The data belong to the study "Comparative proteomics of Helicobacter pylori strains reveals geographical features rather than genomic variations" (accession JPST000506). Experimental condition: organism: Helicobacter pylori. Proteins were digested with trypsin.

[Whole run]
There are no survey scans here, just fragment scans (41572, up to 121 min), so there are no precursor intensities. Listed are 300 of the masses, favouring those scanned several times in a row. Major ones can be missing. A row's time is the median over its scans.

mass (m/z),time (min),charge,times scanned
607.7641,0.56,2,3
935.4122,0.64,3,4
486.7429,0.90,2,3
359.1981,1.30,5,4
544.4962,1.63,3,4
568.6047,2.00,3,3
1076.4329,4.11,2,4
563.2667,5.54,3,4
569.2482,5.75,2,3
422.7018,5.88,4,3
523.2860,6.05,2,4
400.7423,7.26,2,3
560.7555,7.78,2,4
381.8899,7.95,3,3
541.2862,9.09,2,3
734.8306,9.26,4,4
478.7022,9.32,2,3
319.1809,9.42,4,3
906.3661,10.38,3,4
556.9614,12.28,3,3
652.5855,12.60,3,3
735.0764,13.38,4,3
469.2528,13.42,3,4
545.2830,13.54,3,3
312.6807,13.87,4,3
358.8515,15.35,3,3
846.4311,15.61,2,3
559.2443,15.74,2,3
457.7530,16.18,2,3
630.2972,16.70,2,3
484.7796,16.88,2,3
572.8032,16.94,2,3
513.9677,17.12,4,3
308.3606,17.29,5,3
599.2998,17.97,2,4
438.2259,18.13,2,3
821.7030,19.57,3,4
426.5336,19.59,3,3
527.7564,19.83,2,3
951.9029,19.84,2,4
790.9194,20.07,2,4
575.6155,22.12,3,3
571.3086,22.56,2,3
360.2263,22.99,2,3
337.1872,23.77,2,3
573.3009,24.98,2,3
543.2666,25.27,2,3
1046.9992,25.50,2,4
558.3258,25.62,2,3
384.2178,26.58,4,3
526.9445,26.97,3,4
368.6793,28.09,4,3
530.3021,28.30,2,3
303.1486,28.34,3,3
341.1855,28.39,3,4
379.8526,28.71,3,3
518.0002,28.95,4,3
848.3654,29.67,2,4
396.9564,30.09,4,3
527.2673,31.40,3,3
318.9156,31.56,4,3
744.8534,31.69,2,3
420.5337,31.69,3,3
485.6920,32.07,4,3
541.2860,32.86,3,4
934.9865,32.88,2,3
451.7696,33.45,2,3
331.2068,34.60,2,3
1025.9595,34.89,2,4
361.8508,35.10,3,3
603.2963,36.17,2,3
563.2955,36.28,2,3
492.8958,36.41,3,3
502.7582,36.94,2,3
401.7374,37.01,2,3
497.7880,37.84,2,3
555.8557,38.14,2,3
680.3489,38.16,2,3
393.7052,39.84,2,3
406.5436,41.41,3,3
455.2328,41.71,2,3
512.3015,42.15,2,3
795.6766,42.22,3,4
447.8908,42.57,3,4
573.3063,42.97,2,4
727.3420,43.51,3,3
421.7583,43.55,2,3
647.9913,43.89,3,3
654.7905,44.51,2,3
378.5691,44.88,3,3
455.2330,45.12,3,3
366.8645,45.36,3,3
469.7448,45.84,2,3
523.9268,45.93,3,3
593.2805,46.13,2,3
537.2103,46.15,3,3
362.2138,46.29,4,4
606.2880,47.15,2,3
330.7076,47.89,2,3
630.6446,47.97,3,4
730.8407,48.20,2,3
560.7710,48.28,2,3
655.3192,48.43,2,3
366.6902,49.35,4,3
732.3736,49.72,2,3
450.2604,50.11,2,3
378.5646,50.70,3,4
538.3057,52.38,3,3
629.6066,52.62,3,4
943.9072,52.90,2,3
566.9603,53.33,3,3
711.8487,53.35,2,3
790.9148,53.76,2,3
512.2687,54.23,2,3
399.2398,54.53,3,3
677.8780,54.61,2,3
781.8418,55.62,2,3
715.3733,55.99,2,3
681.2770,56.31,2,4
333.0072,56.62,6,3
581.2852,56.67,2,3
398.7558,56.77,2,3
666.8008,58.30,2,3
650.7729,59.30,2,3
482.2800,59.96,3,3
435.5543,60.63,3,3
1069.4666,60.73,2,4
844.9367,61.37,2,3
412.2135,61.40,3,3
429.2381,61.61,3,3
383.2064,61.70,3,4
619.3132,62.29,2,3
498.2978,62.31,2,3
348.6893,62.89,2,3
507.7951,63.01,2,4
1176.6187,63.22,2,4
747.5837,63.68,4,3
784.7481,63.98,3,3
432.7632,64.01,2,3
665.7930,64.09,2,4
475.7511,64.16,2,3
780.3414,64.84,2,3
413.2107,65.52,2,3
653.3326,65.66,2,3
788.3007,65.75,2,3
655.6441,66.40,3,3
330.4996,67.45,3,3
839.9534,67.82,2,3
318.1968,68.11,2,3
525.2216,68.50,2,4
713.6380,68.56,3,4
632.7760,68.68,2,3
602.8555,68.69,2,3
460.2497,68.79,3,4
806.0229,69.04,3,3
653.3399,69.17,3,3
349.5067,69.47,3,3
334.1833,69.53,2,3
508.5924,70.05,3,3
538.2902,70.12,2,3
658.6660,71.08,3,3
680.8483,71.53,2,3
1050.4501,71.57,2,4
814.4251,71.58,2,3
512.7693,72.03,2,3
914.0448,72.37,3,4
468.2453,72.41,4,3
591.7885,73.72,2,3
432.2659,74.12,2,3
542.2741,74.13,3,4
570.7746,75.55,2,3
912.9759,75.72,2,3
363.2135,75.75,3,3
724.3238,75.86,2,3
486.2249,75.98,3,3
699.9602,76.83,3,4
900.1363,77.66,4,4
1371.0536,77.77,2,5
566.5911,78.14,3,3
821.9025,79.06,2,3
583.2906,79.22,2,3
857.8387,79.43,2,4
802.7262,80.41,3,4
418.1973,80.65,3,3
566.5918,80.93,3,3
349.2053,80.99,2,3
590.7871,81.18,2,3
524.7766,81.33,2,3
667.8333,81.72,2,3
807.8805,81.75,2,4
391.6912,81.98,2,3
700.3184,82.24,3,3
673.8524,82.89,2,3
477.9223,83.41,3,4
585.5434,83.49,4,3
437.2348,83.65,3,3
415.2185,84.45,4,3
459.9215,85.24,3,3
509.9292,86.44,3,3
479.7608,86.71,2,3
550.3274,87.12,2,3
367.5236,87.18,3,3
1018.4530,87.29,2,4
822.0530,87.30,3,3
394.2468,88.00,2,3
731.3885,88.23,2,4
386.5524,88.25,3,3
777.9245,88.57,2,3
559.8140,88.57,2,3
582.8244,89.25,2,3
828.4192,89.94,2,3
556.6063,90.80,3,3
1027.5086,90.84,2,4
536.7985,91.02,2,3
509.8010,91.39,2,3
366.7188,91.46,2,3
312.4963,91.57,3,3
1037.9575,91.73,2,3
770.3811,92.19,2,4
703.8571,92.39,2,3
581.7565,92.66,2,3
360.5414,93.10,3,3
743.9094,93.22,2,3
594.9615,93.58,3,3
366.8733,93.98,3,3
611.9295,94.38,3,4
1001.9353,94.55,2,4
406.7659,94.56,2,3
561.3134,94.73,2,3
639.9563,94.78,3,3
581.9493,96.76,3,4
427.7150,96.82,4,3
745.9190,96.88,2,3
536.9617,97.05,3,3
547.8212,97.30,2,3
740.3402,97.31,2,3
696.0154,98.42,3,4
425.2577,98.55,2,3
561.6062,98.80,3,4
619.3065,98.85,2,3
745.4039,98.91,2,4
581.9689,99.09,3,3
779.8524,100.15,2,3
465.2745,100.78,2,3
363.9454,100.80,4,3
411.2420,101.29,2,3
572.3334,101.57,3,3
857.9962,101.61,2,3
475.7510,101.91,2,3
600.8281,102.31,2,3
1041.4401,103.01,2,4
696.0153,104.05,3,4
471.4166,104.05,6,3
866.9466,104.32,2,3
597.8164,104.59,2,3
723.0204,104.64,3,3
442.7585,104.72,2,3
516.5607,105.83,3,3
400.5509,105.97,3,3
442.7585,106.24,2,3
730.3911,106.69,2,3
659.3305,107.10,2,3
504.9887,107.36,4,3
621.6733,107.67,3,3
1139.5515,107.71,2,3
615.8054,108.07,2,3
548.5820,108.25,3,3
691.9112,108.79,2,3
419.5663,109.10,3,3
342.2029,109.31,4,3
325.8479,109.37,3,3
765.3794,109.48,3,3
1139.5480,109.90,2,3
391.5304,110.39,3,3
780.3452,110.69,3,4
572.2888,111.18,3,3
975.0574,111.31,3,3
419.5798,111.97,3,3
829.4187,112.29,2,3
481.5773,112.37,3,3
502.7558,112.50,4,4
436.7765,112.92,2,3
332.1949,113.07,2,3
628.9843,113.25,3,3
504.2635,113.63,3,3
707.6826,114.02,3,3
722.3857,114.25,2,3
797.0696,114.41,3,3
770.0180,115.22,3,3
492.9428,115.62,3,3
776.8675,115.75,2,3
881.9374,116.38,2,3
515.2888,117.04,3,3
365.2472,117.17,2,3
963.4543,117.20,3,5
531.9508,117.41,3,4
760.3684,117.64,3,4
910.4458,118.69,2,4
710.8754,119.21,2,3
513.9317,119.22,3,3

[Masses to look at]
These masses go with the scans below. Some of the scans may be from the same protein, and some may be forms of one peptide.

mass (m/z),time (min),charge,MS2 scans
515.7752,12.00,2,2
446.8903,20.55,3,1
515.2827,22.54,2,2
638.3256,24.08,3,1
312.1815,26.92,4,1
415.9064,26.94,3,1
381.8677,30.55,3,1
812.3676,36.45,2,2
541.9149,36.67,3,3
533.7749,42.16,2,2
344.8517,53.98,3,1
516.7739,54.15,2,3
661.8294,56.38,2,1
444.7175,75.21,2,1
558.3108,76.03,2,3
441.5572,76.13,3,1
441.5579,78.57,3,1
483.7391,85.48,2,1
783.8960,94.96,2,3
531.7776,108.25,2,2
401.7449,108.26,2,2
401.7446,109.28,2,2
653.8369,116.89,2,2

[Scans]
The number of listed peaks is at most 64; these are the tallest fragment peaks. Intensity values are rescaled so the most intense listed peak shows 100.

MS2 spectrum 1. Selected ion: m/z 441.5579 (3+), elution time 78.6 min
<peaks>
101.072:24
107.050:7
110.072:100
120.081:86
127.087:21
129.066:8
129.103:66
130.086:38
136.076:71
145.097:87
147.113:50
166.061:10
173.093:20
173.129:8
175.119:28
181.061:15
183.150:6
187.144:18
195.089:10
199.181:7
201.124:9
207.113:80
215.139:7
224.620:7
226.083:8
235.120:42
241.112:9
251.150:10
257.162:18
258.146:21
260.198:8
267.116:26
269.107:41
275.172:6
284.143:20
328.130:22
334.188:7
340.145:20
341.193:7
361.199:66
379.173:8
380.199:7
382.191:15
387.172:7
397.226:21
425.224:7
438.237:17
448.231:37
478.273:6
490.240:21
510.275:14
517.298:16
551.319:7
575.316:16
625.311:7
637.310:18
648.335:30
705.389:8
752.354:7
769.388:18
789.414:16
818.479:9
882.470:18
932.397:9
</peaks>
Peptide: TAMHLAM[+15.9949]LYQK
Chance of being right: 99%
What each peak is:
y1 +K	147.113
y2 +Q	275.172
y3 +Y	438.237
y4 +L	551.319
y6 +AM[+15.9949]	769.388
y7 +L	882.470
y8^2+ +H	510.275
b2 +TA	173.093
b6	625.311
y1-H2O	129.103
y1-NH3	130.086
y2-H2O	257.162
y2-NH3	258.146
y6-NH3	752.354
y7-CH4SO	818.479
y8-CH4SO^2+	478.273
a2	145.097
AMH internal	340.145
MHL internal	382.191
immonium Q	101.072
immonium H	110.072
immonium Y	136.076

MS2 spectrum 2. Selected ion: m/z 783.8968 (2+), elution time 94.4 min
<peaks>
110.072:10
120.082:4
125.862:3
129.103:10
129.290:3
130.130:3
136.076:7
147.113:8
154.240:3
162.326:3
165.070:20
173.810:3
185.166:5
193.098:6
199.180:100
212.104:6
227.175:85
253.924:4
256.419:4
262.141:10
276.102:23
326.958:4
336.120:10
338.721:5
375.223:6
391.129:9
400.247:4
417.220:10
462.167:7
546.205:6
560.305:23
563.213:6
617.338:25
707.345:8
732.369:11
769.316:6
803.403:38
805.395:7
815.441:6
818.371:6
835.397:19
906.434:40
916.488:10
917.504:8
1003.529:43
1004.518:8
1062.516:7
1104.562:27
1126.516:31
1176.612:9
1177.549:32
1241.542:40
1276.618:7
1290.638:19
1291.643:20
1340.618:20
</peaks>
Peptide: ILVDGYAQM[+15.9949]GQIDK
Chance of being right: 99%
What each peak is:
y1 +K	147.113
y2 +D	262.141
y3 +I	375.223
y5 +GQ	560.305
y6 +M[+15.9949]	707.345
y7 +Q	835.397
y8 +A	906.434
y10 +GY	1126.516
y11 +D	1241.542
y12 +V	1340.618
b2 +IL	227.175
y1-H2O	129.103
y7-NH3	818.371
y10-CH4SO	1062.516
y11-CH4SO	1177.549
y12-CH4SO	1276.618
a2	199.180
QM[+15.9949] internal	276.102
DGY internal	336.120
immonium Y	136.076

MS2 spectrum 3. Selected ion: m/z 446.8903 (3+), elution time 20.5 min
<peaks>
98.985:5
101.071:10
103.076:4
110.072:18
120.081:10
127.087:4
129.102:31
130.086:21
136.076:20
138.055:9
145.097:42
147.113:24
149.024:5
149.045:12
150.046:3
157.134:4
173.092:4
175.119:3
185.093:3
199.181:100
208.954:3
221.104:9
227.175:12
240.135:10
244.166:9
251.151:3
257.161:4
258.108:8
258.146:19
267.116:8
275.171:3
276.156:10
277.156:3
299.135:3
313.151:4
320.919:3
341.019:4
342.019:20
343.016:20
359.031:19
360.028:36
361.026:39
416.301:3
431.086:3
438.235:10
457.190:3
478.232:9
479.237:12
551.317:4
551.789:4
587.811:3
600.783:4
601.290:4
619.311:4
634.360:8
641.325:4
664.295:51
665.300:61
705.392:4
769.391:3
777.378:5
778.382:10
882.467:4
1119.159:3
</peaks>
Compared with scan 1, the neutral mass is about 16.00 Da heavier. Shared peaks include scan 1's b2, y1, y2, y3, y4, y6 and y7.
Peptide: TAM[+15.9949]HLAM[+15.9949]LYQK
Chance of being right: 99%
What each peak is:
y1 +K	147.113
y2 +Q	275.171
y3 +Y	438.235
y4 +L	551.317
y6 +AM[+15.9949]	769.391
y7 +L	882.467
y10^2+ +AM[+15.9949]H	619.311
b2 +TA	173.092
b4 +M[+15.9949]H	457.190
y1-H2O	129.102
y1-NH3	130.086
y2-H2O	257.161
y2-NH3	258.146
y5-CH4SO	634.360
y6-CH4SO	705.392
a2	145.097
immonium Q	101.071
immonium H	110.072
immonium Y	136.076

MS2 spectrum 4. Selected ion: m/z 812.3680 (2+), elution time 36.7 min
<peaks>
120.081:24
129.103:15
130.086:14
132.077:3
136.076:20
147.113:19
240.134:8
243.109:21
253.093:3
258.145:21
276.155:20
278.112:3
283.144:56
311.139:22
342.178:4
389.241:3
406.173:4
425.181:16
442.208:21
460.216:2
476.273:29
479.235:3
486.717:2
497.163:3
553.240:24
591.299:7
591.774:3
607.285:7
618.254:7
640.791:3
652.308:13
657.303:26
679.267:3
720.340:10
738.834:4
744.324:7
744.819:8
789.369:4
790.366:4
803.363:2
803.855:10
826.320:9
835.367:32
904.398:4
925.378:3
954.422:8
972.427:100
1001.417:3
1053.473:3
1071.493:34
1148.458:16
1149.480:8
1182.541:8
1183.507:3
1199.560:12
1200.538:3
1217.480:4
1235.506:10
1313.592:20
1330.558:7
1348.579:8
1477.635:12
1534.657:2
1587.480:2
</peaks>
Peptide: FYNQVHDEDSLEK
Chance of being right: 99%
What each peak is:
y1 +K	147.113
y2 +E	276.155
y3 +L	389.241
y4 +S	476.273
y5 +D	591.299
y6 +E	720.340
y7 +D	835.367
y8 +H	972.427
y8^2+	486.717
y9 +V	1071.493
y10 +Q	1199.560
y11 +N	1313.592
y11^2+	657.303
y12^2+ +Y	738.834
b2 +FY	311.139
b3 +N	425.181
b4 +Q	553.240
b5 +V	652.308
b6 +H	789.369
b7 +D	904.398
b9 +ED	1148.458
b10 +S	1235.506
b10^2+	618.254
b11 +L	1348.579
b12 +E	1477.635
y1-H2O	129.103
y1-NH3	130.086
y2-H2O	258.145
y8-H2O	954.422
y9-H2O	1053.473
y10-NH3	1182.541
y10-NH3^2+	591.774
b10-H2O	1217.480
b11-H2O	1330.558
a2	283.144
parent-H2O^2+	803.363
parent-NH3^2+	803.855
NQ internal	243.109
HD internal	253.093
YN internal	278.112
NQV internal	342.178
YNQ internal	406.173
NQVH internal	479.235
HDED internal	497.163
immonium F	120.081
immonium Y	136.076

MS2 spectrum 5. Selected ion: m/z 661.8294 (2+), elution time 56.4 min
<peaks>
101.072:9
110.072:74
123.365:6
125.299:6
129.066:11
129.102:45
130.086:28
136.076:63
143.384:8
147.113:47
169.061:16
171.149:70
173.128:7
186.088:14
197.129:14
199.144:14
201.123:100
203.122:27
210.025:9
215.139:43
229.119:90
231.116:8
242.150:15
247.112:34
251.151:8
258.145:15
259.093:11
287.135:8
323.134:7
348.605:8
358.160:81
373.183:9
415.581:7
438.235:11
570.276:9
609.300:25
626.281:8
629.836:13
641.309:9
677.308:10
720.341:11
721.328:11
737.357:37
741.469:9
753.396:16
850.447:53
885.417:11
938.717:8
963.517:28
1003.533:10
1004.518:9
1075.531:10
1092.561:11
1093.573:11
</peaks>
Relative to scan 3, this peptide measures about 16.00 Da lighter. Recurring here: scan 3's y1 and y3. Shifted by that mass: that scan's y6 to 753.396.
Peptide: TAM[+15.9949]HLAMLYQK
Chance of being right: 90%
What each peak is:
y1 +K	147.113
y3 +YQ	438.235
y6 +AML	753.396
y8 +HL	1003.533
b5	570.276
b6 +A	641.309
y1-H2O	129.102
y1-NH3	130.086
y2-NH3	258.145
parent-CH4SO^2+	629.836
immonium Q	101.072
immonium H	110.072
immonium Y	136.076
Likely interfering peptide: VEEILQNQGYK, charge 2, m/z 660.84; its peaks: b2 229.119, b3 358.160, y5 609.300, y6 737.357, y7 850.447

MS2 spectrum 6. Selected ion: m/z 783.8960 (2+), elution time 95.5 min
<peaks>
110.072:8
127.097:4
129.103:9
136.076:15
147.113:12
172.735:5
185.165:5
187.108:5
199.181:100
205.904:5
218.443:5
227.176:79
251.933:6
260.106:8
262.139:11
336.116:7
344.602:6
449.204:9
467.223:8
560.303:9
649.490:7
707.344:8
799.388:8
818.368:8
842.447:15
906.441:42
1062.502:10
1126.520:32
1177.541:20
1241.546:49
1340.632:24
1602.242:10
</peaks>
Same precursor as scan 2. Shared peaks include scan 2's y1, y2, y5, y6, y8, y10, y11 and y12.
Peptide: ILVDGYAQM[+15.9949]GQIDK
Chance of being right: 99%
What each peak is:
y1 +K	147.113
y2 +D	262.139
y5 +GQI	560.303
y6 +M[+15.9949]	707.344
y8 +AQ	906.441
y10 +GY	1126.520
y11 +D	1241.546
y12 +V	1340.632
b2 +IL	227.176
y1-H2O	129.103
y7-NH3	818.368
b8-H2O	842.447
a2	199.181
immonium Y	136.076

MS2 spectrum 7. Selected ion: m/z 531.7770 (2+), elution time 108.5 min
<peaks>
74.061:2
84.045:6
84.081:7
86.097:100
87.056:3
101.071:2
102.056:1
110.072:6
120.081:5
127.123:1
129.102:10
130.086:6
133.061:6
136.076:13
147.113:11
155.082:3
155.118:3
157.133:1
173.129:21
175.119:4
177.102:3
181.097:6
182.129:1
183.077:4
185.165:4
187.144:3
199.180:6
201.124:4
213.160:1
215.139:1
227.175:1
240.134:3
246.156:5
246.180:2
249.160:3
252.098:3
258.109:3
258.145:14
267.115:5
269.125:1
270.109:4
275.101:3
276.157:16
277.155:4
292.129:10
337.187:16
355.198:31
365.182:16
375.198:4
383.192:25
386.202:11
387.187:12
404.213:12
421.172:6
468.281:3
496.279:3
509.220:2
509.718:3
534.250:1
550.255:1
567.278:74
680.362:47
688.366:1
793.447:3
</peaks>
Peptide: [-17.0265]-QASLIYQEK
Chance of being right: 99%
What each peak is:
y1 +K	147.113
y2 +E	276.157
y3 +Q	404.213
y4 +Y	567.278
y5 +I	680.362
y6 +L	793.447
b2 +[-17.0265]-QA	183.077
b3 +S	270.109
b4 +L	383.192
b5 +I	496.279
y1-H2O	129.102
y1-NH3	130.086
y2-H2O	258.145
y3-H2O	386.202
y3-NH3	387.187
y4-NH3	550.255
b3-H2O	252.098
b4-H2O	365.182
a1	84.045
a2	155.082
a4	355.198
a5	468.281
SL-CO internal	173.129
LI-CO internal	199.180
SL internal	201.124
LI internal	227.175
IY-CO internal	249.160
QE internal	258.109
IY internal	277.155
YQ internal	292.129
YQE internal	421.172
immonium K-NH3	84.081
immonium L/I	86.097
immonium Q	101.071
immonium E	102.056
immonium Y	136.076

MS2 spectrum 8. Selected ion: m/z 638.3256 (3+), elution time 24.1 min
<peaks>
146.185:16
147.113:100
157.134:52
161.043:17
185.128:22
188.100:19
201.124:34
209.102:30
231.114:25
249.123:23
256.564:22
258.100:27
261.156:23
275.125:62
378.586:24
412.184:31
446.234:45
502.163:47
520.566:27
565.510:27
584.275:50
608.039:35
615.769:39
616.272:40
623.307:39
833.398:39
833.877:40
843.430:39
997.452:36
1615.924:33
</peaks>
Peptide: unidentified

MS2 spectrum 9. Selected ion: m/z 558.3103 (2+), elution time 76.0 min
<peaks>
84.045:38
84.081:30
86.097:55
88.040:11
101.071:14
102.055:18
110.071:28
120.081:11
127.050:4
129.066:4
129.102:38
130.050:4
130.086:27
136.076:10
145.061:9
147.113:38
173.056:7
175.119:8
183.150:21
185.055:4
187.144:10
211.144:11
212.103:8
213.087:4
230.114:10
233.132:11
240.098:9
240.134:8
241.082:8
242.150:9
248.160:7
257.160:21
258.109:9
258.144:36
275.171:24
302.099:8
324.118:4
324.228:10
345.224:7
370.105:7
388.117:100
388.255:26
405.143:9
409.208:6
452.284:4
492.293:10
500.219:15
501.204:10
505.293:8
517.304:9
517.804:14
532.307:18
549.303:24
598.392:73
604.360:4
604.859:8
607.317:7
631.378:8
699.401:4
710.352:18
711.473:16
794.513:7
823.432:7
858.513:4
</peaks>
Peptide: QEM[+15.9949]LPIIQK
Chance of being right: 99%
What each peak is:
y1 +K	147.113
y2 +Q	275.171
y3 +I	388.255
y5 +PI	598.392
y6 +L	711.473
y7 +M[+15.9949]	858.513
b2 +QE	258.109
b3 +M[+15.9949]	405.143
y1-H2O	129.102
y1-NH3	130.086
y2-H2O	257.160
y2-NH3	258.144
y7-CH4SO	794.513
b2-H2O	240.098
b2-NH3	241.082
b3-NH3	388.117
b4-H2O	500.219
b4-NH3	501.204
b6-H2O	710.352
b7-H2O	823.432
a1	101.071
a2	230.114
parent-H2O^2+	549.303
LP-CO internal	183.150
LP internal	211.144
IQ internal	242.150
LPI internal	324.228
PIIQ internal	452.284
immonium E-H2O	84.045
immonium K-NH3	84.081
immonium L/I	86.097
immonium E	102.055

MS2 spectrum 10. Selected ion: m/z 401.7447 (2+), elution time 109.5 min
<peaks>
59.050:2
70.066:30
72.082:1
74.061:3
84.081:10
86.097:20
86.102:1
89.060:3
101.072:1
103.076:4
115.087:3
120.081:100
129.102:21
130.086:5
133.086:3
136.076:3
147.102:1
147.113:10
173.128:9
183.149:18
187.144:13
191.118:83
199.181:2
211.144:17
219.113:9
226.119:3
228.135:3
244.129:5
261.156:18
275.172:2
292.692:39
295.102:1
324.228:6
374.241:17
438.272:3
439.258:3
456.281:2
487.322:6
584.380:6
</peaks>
Peptide: AFPLLNK
Chance of being right: 99%
What each peak is:
y1 +K	147.113
y2 +N	261.156
y3 +L	374.241
y4 +L	487.322
y5 +P	584.380
y5^2+	292.692
b2 +AF	219.113
y1-H2O	129.102
y1-NH3	130.086
y2-NH3	244.129
a2	191.118
PL-CO internal	183.149
PL internal	211.144
LN internal	228.135
PLL internal	324.228
PLLN internal	438.272
immonium P	70.066
immonium K-NH3	84.081
immonium L/I	86.097
immonium F	120.081

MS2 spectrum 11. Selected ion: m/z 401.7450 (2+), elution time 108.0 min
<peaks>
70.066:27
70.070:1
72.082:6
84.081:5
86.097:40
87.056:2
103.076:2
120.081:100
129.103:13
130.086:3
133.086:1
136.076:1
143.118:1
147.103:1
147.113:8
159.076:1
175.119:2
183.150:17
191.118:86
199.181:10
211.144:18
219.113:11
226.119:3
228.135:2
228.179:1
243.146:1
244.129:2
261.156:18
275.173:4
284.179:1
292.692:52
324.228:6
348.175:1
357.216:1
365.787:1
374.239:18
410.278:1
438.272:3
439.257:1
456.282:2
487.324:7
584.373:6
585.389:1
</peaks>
Same precursor as scan 10, but 2 min earlier. Shared peaks include that scan's b2, y1, y2, y3, y4, y5 and y5^2+.
Peptide: AFPLLNK
Chance of being right: 99%
What each peak is:
y1 +K	147.113
y2 +N	261.156
y3 +L	374.239
y4 +L	487.324
y5 +P	584.373
y5^2+	292.692
b2 +AF	219.113
y1-H2O	129.103
y1-NH3	130.086
y2-H2O	243.146
y2-NH3	244.129
y3-NH3	357.216
y5-NH3^2+	284.179
a2	191.118
PL-CO internal	183.150
PL internal	211.144
LN internal	228.135
PLL internal	324.228
PLLN internal	438.272
immonium P	70.066
immonium K-NH3	84.081
immonium L/I	86.097
immonium N	87.056
immonium F	120.081

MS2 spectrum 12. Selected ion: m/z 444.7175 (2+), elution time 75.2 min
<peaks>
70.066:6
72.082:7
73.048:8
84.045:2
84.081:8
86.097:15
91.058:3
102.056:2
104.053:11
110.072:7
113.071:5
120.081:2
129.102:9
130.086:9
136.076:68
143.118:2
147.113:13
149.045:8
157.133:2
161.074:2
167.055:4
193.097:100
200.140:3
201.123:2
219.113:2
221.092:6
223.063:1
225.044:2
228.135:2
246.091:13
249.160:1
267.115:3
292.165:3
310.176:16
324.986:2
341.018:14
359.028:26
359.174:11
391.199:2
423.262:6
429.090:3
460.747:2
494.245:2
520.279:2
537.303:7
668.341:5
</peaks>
Peptide: GYMNLYK
Chance of being right: 99%
What each peak is:
y1 +K	147.113
y2 +Y	310.176
y3 +L	423.262
y4 +N	537.303
y5 +M	668.341
b2 +GY	221.092
y1-H2O	129.102
y1-NH3	130.086
y2-H2O	292.165
y4-NH3	520.279
a2	193.097
NL-CO internal	200.140
NL internal	228.135
MN internal	246.091
MNL internal	359.174
NLY internal	391.199
immonium K-NH3	84.081
immonium L/I	86.097
immonium M	104.053
immonium Y	136.076

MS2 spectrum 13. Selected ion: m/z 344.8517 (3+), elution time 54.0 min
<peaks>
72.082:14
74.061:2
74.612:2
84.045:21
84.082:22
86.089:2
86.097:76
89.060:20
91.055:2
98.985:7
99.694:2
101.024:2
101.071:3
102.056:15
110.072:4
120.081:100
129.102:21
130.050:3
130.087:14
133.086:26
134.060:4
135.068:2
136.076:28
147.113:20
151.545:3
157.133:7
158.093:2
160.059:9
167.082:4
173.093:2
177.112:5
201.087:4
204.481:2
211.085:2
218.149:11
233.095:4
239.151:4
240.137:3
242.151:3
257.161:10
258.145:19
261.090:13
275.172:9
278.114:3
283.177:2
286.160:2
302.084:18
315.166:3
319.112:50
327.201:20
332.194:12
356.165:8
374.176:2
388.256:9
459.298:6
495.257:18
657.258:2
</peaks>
Peptide: EMLAEAIQK
Chance of being right: 50%
Could also be: EMIAEAIQK (50%)
What each peak is (top candidate):
y1 +K	147.113
y1^2+	74.061
y2 +Q	275.172
y3 +I	388.256
y4 +A	459.298
b2 +EM	261.090
b3 +L	374.176
y1-H2O	129.102
y1-NH3	130.087
y2-H2O	257.161
y2-NH3	258.145
y5-NH3^2+	286.160
b3-H2O	356.165
a1	102.056
a2	233.095
immonium E-H2O	84.045
immonium K-NH3	84.082
immonium L/I	86.097
immonium Q	101.071

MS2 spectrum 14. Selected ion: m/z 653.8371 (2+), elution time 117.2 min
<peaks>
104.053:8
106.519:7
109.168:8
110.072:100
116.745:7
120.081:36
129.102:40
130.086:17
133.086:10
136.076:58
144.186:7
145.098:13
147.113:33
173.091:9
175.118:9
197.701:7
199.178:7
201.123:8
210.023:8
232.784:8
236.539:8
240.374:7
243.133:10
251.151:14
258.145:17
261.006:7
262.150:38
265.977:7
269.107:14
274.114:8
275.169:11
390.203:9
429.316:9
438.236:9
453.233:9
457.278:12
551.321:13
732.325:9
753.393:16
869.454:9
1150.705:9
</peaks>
Compared with scan 5, the neutral mass is about 15.98 Da lighter. Shared peaks include that scan's y1, y3 and y6.
Peptide: TAMHLAMLYQK
Chance of being right: 99%
What each peak is:
y1 +K	147.113
y2 +Q	275.169
y3 +Y	438.236
y4 +L	551.321
y6 +AM	753.393
b2 +TA	173.091
b8	869.454
y1-H2O	129.102
y1-NH3	130.086
y2-NH3	258.145
a2	145.098
HL internal	251.151
MH internal	269.107
immonium M	104.053
immonium H	110.072
immonium Y	136.076

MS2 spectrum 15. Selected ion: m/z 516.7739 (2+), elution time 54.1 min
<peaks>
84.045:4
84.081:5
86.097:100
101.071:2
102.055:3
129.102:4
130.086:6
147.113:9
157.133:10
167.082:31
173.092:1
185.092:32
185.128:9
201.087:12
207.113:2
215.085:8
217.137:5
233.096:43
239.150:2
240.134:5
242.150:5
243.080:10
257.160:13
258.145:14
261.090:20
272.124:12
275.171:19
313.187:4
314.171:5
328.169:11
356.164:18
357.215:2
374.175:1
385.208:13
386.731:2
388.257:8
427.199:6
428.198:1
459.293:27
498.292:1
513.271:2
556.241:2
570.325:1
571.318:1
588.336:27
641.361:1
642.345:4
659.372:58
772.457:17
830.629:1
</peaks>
Peptide: EMLAEAIQK
Chance of being right: 50%
Could also be: EMIAEAIQK (50%)
What each peak is (top candidate):
y1 +K	147.113
y2 +Q	275.171
y3 +I	388.257
y4 +A	459.293
y5 +E	588.336
y6 +A	659.372
y7 +L	772.457
y7^2+	386.731
b2 +EM	261.090
b3 +L	374.175
y1-H2O	129.102
y1-NH3	130.086
y2-H2O	257.160
y2-NH3	258.145
y5-H2O	570.325
y6-H2O	641.361
y6-NH3	642.345
b2-H2O	243.080
b3-H2O	356.164
b4-H2O	427.199
b5-H2O	556.241
a1	102.055
a2	233.096
LA-CO internal	157.133
AE-CO internal	173.092
LA internal	185.128
AE internal	201.087
IQ internal	242.150
AEA internal	272.124
AIQ internal	313.187
LAE internal	314.171
LAEA internal	385.208
immonium E-H2O	84.045
immonium K-NH3	84.081
immonium L/I	86.097
immonium Q	101.071

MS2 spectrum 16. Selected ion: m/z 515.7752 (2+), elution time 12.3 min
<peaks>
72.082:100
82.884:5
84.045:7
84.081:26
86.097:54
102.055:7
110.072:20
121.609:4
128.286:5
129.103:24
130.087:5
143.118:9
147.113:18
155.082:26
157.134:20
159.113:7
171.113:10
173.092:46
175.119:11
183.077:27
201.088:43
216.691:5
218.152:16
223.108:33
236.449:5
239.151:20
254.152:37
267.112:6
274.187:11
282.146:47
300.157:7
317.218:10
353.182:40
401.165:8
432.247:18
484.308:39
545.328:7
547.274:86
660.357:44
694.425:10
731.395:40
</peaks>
Peptide: EAVAIN[+0.9840]DVAK
Chance of being right: 99%
What each peak is:
y1 +K	147.113
y2 +A	218.152
y3 +V	317.218
y4 +D	432.247
y5 +N[+0.9840]	547.274
y6 +I	660.357
y7 +A	731.395
b2 +EA	201.088
b3 +V	300.157
y1-H2O	129.103
y1-NH3	130.087
b2-H2O	183.077
b3-H2O	282.146
b4-H2O	353.182
a1	102.055
a2	173.092
AV-CO internal	143.118
AV internal	171.113
N[+0.9840]DVA internal	401.165
immonium V	72.082
immonium E-H2O	84.045
immonium K-NH3	84.081
immonium L/I	86.097

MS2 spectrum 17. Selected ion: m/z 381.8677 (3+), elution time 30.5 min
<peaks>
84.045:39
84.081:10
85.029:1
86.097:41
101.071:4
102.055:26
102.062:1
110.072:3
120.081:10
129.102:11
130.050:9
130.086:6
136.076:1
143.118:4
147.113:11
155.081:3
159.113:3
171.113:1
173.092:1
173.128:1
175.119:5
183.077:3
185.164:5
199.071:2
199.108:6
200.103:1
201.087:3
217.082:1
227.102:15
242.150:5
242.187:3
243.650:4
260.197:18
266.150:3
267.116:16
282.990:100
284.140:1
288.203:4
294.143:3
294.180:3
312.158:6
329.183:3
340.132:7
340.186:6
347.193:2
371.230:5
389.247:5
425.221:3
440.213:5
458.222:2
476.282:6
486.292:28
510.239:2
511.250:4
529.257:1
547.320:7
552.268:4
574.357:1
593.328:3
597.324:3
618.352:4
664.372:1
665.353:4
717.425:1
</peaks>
Peptide: ESIQAEPELK
Chance of being right: 99%
What each peak is:
y1 +K	147.113
y2 +L	260.197
y4 +PE	486.292
y4^2+	243.650
b2 +ES	217.082
b4 +IQ	458.222
b5 +A	529.257
y1-H2O	129.102
y1-NH3	130.086
y2-H2O	242.187
y3-H2O	371.230
y5-H2O	597.324
b2-H2O	199.071
b3-H2O	312.158
b4-H2O	440.213
b5-H2O	511.250
a1	102.055
SIQ internal	329.183
PEL internal	340.186
immonium E-H2O	84.045
immonium K-NH3	84.081
immonium L/I	86.097
immonium Q	101.071

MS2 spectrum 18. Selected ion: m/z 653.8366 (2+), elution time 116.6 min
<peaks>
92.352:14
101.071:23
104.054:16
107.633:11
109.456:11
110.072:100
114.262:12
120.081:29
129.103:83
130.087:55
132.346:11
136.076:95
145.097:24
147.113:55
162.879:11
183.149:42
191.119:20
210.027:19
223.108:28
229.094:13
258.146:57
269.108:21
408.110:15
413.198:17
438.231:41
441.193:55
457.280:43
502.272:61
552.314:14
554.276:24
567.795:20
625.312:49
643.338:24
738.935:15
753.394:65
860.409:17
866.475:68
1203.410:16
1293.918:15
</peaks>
Same precursor as scan 14. The peaks in common include that scan's y1, y3 and y6.
Peptide: TAMHLAMLYQK
Chance of being right: 99%
What each peak is:
y1 +K	147.113
y3 +YQ	438.231
y6 +AML	753.394
y7 +L	866.475
y8^2+ +H	502.272
y9^2+ +M	567.795
b4	441.193
b5 +L	554.276
b6 +A	625.312
y1-H2O	129.103
y1-NH3	130.087
y2-NH3	258.146
a2	145.097
a4	413.198
MH internal	269.108
immonium Q	101.071
immonium M	104.054
immonium H	110.072
immonium Y	136.076

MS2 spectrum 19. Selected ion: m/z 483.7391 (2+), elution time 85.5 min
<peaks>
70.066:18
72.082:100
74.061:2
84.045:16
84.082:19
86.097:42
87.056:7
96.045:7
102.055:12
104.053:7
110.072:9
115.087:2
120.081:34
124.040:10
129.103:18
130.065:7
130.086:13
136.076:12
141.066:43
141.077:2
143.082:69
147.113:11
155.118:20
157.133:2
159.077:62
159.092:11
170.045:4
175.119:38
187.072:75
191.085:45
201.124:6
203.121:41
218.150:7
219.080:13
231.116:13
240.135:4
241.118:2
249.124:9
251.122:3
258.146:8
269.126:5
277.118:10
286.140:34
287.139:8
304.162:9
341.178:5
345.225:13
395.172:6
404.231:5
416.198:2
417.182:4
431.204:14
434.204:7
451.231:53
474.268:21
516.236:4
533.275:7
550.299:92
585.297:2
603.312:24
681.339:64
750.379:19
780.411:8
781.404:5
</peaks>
Peptide: GEVMVFER
Chance of being right: 99%
What each peak is:
y1 +R	175.119
y2 +E	304.162
y3 +F	451.231
y4 +V	550.299
y5 +M	681.339
y6 +V	780.411
b2 +GE	187.072
b3 +V	286.140
b4 +M	417.182
y2-NH3	287.139
y3-NH3	434.204
y4-NH3	533.275
a2	159.077
a3	258.146
VM-CO internal	203.121
VM internal	231.116
FE-CO internal	249.124
FE internal	277.118
immonium V	72.082
immonium E-H2O	84.045
immonium E	102.055
immonium M	104.053
immonium F	120.081

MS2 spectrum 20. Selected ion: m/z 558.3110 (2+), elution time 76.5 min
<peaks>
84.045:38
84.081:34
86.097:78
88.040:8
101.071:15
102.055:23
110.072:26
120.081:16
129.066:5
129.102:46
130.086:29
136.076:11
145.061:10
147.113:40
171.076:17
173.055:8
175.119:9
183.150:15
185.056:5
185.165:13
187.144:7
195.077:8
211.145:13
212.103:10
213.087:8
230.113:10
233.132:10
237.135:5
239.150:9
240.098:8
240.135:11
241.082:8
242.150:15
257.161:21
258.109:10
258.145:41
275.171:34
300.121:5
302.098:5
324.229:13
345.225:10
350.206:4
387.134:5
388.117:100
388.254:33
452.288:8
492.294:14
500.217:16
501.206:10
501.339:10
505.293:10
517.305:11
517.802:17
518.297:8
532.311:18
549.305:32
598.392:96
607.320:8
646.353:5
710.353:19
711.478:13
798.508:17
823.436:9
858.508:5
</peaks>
The same precursor as scan 9. Recurring here: that scan's b2, y1, y2, y3, y5, y6 and y7.
Peptide: QEM[+15.9949]LPIIQK
Chance of being right: 99%
What each peak is:
y1 +K	147.113
y2 +Q	275.171
y3 +I	388.254
y4 +I	501.339
y5 +P	598.392
y6 +L	711.478
y7 +M[+15.9949]	858.508
b2 +QE	258.109
y1-H2O	129.102
y1-NH3	130.086
y2-H2O	257.161
y2-NH3	258.145
b2-H2O	240.098
b2-NH3	241.082
b3-H2O	387.134
b3-NH3	388.117
b4-H2O	500.217
b4-NH3	501.206
b6-H2O	710.353
b7-H2O	823.436
a1	101.071
a2	230.113
parent-H2O^2+	549.305
LP-CO internal	183.150
LP internal	211.145
IQ internal	242.150
LPI internal	324.229
PIIQ internal	452.288
immonium E-H2O	84.045
immonium K-NH3	84.081
immonium L/I	86.097
immonium E	102.055

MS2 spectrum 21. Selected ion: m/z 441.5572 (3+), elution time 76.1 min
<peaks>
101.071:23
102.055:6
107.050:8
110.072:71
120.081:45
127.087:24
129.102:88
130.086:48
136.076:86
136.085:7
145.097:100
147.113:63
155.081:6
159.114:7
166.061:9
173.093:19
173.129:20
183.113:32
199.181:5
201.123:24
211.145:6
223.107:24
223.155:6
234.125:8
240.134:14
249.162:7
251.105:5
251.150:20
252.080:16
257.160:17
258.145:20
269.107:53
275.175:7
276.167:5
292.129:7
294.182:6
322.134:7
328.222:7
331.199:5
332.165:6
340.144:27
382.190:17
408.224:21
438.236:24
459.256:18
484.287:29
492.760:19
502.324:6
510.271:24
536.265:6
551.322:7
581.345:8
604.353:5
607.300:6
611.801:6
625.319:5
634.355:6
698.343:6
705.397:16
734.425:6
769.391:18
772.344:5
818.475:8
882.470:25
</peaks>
Same precursor as scan 1, but 2 min earlier. Recurring here: scan 1's b6, y1, y2, y3, y4, y6, y7 and y8^2+.
Peptide: TAMHLAM[+15.9949]LYQK
Chance of being right: 99%
What each peak is:
y1 +K	147.113
y2 +Q	275.175
y3 +Y	438.236
y4 +L	551.322
y4^2+	276.167
y5 +M[+15.9949]	698.343
y6 +A	769.391
y7 +L	882.470
y8^2+ +H	510.271
b2 +TA	173.093
b6	625.319
b7 +M[+15.9949]	772.344
y1-H2O	129.102
y1-NH3	130.086
y2-H2O	257.160
y2-NH3	258.145
y5-CH4SO	634.355
y6-CH4SO	705.397
y7-CH4SO	818.475
b2-H2O	155.081
b5-H2O	536.265
b6-H2O	607.300
a2	145.097
HL-CO internal	223.155
HL internal	251.150
MH internal	269.107
YQ internal	292.129
LAM[+15.9949] internal	332.165
AMH internal	340.144
MHL internal	382.190
immonium Q	101.071
immonium H	110.072
immonium Y	136.076

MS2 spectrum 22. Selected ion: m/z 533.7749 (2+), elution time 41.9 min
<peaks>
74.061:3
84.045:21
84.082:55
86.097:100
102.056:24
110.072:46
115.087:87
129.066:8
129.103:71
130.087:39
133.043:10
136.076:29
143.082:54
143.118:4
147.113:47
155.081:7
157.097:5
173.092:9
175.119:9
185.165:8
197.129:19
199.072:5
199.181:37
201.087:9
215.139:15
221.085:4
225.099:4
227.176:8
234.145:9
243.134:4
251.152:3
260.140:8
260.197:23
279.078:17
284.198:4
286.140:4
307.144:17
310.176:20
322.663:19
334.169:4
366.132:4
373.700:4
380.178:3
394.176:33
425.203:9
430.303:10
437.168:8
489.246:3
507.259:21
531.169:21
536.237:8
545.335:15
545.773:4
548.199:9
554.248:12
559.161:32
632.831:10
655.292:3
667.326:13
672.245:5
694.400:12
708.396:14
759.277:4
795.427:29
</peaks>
Peptide: AAESYDAVIK
Chance of being right: 99%
What each peak is:
y1 +K	147.113
y2 +I	260.197
y4 +AV	430.303
y5 +D	545.335
y6 +Y	708.396
y7 +S	795.427
b2 +AA	143.082
y1-H2O	129.103
y1-NH3	130.087
y9-H2O^2+	489.246
a2	115.087
AVI internal	284.198
DAV internal	286.140
SYD internal	366.132
SYDA internal	437.168
immonium E-H2O	84.045
immonium K-NH3	84.082
immonium L/I	86.097
immonium E	102.056
immonium Y	136.076

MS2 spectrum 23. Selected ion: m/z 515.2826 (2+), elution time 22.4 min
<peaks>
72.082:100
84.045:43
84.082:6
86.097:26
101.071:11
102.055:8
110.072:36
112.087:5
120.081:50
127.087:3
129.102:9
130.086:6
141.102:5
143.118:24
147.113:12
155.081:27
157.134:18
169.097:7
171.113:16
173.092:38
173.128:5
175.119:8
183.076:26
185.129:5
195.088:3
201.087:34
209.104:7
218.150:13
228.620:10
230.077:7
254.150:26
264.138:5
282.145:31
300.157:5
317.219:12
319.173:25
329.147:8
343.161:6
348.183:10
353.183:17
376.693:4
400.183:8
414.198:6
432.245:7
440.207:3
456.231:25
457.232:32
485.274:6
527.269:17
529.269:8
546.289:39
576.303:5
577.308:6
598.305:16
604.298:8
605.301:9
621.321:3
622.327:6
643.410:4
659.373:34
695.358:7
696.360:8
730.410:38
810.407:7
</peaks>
Compared with scan 16, this peptide measures about 0.99 Da lighter. Shared peaks include scan 16's b2, b3, y1, y2, y3 and y4. Moved by the same mass: scan 16's y5 to 546.289, y6 to 659.373, y7 to 730.410.
Peptide: EAVAINDVAK
Chance of being right: 99%
What each peak is:
y1 +K	147.113
y2 +A	218.150
y3 +V	317.219
y4 +D	432.245
y5 +N	546.289
y6 +I	659.373
y7 +A	730.410
b2 +EA	201.087
b3 +V	300.157
y1-H2O	129.102
y1-NH3	130.086
b2-H2O	183.076
b3-H2O	282.145
b4-H2O	353.183
a1	102.055
a2	173.092
AV-CO internal	143.118
AI-CO internal	157.134
AV internal	171.113
AI internal	185.129
ND internal	230.077
NDV internal	329.147
IND internal	343.161
NDVA internal	400.183
AIND internal	414.198
immonium V	72.082
immonium E-H2O	84.045
immonium K-NH3	84.082
immonium L/I	86.097
Likely interfering peptide: RWNFQGGPAAHGSR, charge 3, m/z 514.26; its peaks: y1 175.119, y3 319.173, y4 456.231, b3 457.232, y5 527.269, y6 598.305, b4 604.298, y7 695.358

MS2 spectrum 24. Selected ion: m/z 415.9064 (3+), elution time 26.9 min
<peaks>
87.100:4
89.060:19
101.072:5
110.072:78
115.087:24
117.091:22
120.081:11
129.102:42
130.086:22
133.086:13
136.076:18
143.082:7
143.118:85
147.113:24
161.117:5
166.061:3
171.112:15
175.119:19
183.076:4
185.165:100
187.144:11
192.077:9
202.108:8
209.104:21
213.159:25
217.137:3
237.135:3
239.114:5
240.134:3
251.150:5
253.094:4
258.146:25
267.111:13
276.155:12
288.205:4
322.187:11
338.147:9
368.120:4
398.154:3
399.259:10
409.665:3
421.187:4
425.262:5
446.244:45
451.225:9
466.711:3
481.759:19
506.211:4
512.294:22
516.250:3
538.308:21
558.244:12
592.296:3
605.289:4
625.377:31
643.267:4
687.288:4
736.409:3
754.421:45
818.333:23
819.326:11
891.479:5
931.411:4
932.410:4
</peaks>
Peptide: AVIAHELSHIR
Chance of being right: 99%
What each peak is:
y1 +R	175.119
y2 +I	288.205
y3 +H	425.262
y4 +S	512.294
y5 +L	625.377
y6 +E	754.421
y7 +H	891.479
y7^2+	446.244
y8^2+ +A	481.759
y9^2+ +I	538.308
b2 +AV	171.112
y6-H2O	736.409
a2	143.118
IAH internal	322.187
AHE internal	338.147
immonium H	110.072
Likely interfering peptide: VIVIMEHC[+57.0215]NK, charge 3, m/z 414.88; its peaks: y1 147.113, b2 213.159, y3 421.187, y4 558.244, y5 687.288, y6 818.333, y7 931.411

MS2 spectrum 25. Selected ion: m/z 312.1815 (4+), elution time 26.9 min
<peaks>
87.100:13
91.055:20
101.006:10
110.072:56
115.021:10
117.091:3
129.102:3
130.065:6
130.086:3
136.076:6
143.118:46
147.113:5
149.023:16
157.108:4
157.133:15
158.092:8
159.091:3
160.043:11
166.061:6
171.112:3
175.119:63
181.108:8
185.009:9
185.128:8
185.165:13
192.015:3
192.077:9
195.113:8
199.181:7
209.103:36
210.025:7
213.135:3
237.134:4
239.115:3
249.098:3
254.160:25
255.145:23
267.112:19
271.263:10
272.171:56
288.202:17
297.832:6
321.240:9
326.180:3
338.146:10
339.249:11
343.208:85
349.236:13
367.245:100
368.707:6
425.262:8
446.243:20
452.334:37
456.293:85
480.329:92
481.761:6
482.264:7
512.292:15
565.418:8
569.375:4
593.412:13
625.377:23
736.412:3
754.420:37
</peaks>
The same neutral mass as scan 24, at another charge and at about the same time. The peaks in common include scan 24's y1, y2, y3, y4, y5, y6, y7^2+ and y8^2+.
Peptide: AVIAHELSHIR
Chance of being right: 99%
What each peak is:
y1 +R	175.119
y2 +I	288.202
y3 +H	425.262
y3^2+	213.135
y4 +S	512.292
y5 +L	625.377
y6 +E	754.420
y7^2+ +H	446.243
y7^3+	297.832
y8^2+ +A	481.761
b2 +AV	171.112
y1-H2O	157.108
y1-NH3	158.092
y6-H2O	736.412
y6-H2O^2+	368.707
a2	143.118
AHE internal	338.146
immonium H	110.072
y8^2+ 13C	482.264
Likely interfering peptide: RPLLIAPR, charge 3, m/z 312.54; its peaks: b2 254.160, y2 272.171, y3 343.208, b3 367.245, y4 456.293, b4 480.329, y5 569.375, b5 593.412

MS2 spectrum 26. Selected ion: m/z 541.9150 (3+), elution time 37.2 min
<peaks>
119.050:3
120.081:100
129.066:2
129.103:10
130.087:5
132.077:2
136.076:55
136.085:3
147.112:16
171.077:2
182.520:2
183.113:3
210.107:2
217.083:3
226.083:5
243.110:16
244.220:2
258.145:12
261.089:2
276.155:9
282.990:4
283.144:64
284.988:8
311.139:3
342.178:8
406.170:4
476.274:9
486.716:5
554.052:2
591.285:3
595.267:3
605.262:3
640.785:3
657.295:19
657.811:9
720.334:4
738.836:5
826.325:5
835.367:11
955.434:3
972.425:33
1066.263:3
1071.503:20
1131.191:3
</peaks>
Same neutral mass as scan 4, at another charge and at about the same time. Recurring here: that scan's y4, y6, y7, y8, y8^2+, y9, y11^2+ and y12^2+.
Peptide: FYNQVHDEDSLEK
Chance of being right: 99%
What each peak is:
y1 +K	147.112
y2 +E	276.155
y4 +SL	476.274
y6 +ED	720.334
y7 +D	835.367
y8 +H	972.425
y8^2+	486.716
y9 +V	1071.503
y11^2+ +NQ	657.295
y12^2+ +Y	738.836
b2 +FY	311.139
y1-H2O	129.103
y1-NH3	130.087
y2-H2O	258.145
a2	283.144
NQ internal	243.110
NQV internal	342.178
YNQ internal	406.170
immonium F	120.081
immonium Y	136.076

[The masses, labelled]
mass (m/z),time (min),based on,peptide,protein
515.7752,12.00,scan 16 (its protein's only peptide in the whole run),EAVAIN[+0.9840]DVAK,rpsT (rests on one peptide)
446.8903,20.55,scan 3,TAM[+15.9949]HLAM[+15.9949]LYQK,ATP-dependent nuclease subunit B (A0AAW8XAS4)
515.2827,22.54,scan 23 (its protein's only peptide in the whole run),EAVAINDVAK,rpsT (rests on one peptide)
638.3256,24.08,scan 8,unknown,-
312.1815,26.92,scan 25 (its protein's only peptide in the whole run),AVIAHELSHIR,htpX (rests on one peptide)
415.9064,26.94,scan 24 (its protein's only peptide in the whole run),AVIAHELSHIR,htpX (rests on one peptide)
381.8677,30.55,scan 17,ESIQAEPELK,ATP-dependent nuclease subunit B (A0AAW8XAS4)
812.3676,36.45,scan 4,FYNQVHDEDSLEK,ATP-dependent nuclease subunit B (A0AAW8XAS4)
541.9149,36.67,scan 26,FYNQVHDEDSLEK,ATP-dependent nuclease subunit B (A0AAW8XAS4)
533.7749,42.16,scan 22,AAESYDAVIK,a variant or close relative of ATP F0F1 synthase subunit B (A0A2T6SUK7)
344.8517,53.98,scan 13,EMLAEAIQK (I or L uncertain),ATP F0F1 synthase subunit B (A0A2T6SUK7)
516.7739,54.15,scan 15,EMLAEAIQK (I or L uncertain),ATP F0F1 synthase subunit B (A0A2T6SUK7)
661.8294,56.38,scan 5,TAM[+15.9949]HLAMLYQK,ATP-dependent nuclease subunit B (A0AAW8XAS4)
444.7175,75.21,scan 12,GYMNLYK,ATP-dependent nuclease subunit B (A0AAW8XAS4)
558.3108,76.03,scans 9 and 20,QEM[+15.9949]LPIIQK,ATP-dependent nuclease subunit B (A0AAW8XAS4)
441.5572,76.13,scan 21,TAMHLAM[+15.9949]LYQK,ATP-dependent nuclease subunit B (A0AAW8XAS4)
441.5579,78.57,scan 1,TAMHLAM[+15.9949]LYQK,ATP-dependent nuclease subunit B (A0AAW8XAS4)
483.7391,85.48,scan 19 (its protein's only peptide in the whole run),GEVMVFER,Flagellar motor switch protein FliN (A0A083YFY6) (rests on one peptide)
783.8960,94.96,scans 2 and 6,ILVDGYAQM[+15.9949]GQIDK,ATP-dependent nuclease subunit B (A0AAW8XAS4)
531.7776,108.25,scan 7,[-17.0265]-QASLIYQEK,ATP-dependent nuclease subunit B (A0AAW8XAS4)
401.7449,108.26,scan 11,AFPLLNK,ATP-dependent nuclease subunit B (A0AAW8XAS4)
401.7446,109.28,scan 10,AFPLLNK,ATP-dependent nuclease subunit B (A0AAW8XAS4)
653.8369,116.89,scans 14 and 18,TAMHLAMLYQK,ATP-dependent nuclease subunit B (A0AAW8XAS4)

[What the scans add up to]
- Scans 1, 2, 3, 4, 5, 6, 7, 9, 10, 11, 12, 14, 17, 18, 20, 21 and 26: 8 peptides of ATP-dependent nuclease subunit B (RGC53_00250, A0AAW8XAS4). These scans cover residues 50-56, 79-89, 102-115, 149-168, 279-287, 314-322 and 410-419 of its 430 residues.
- Scans 13, 15 and 22: 2 peptides of ATP F0F1 synthase subunit B (DB721_05910, A0A2T6SUK7) or of its close relatives.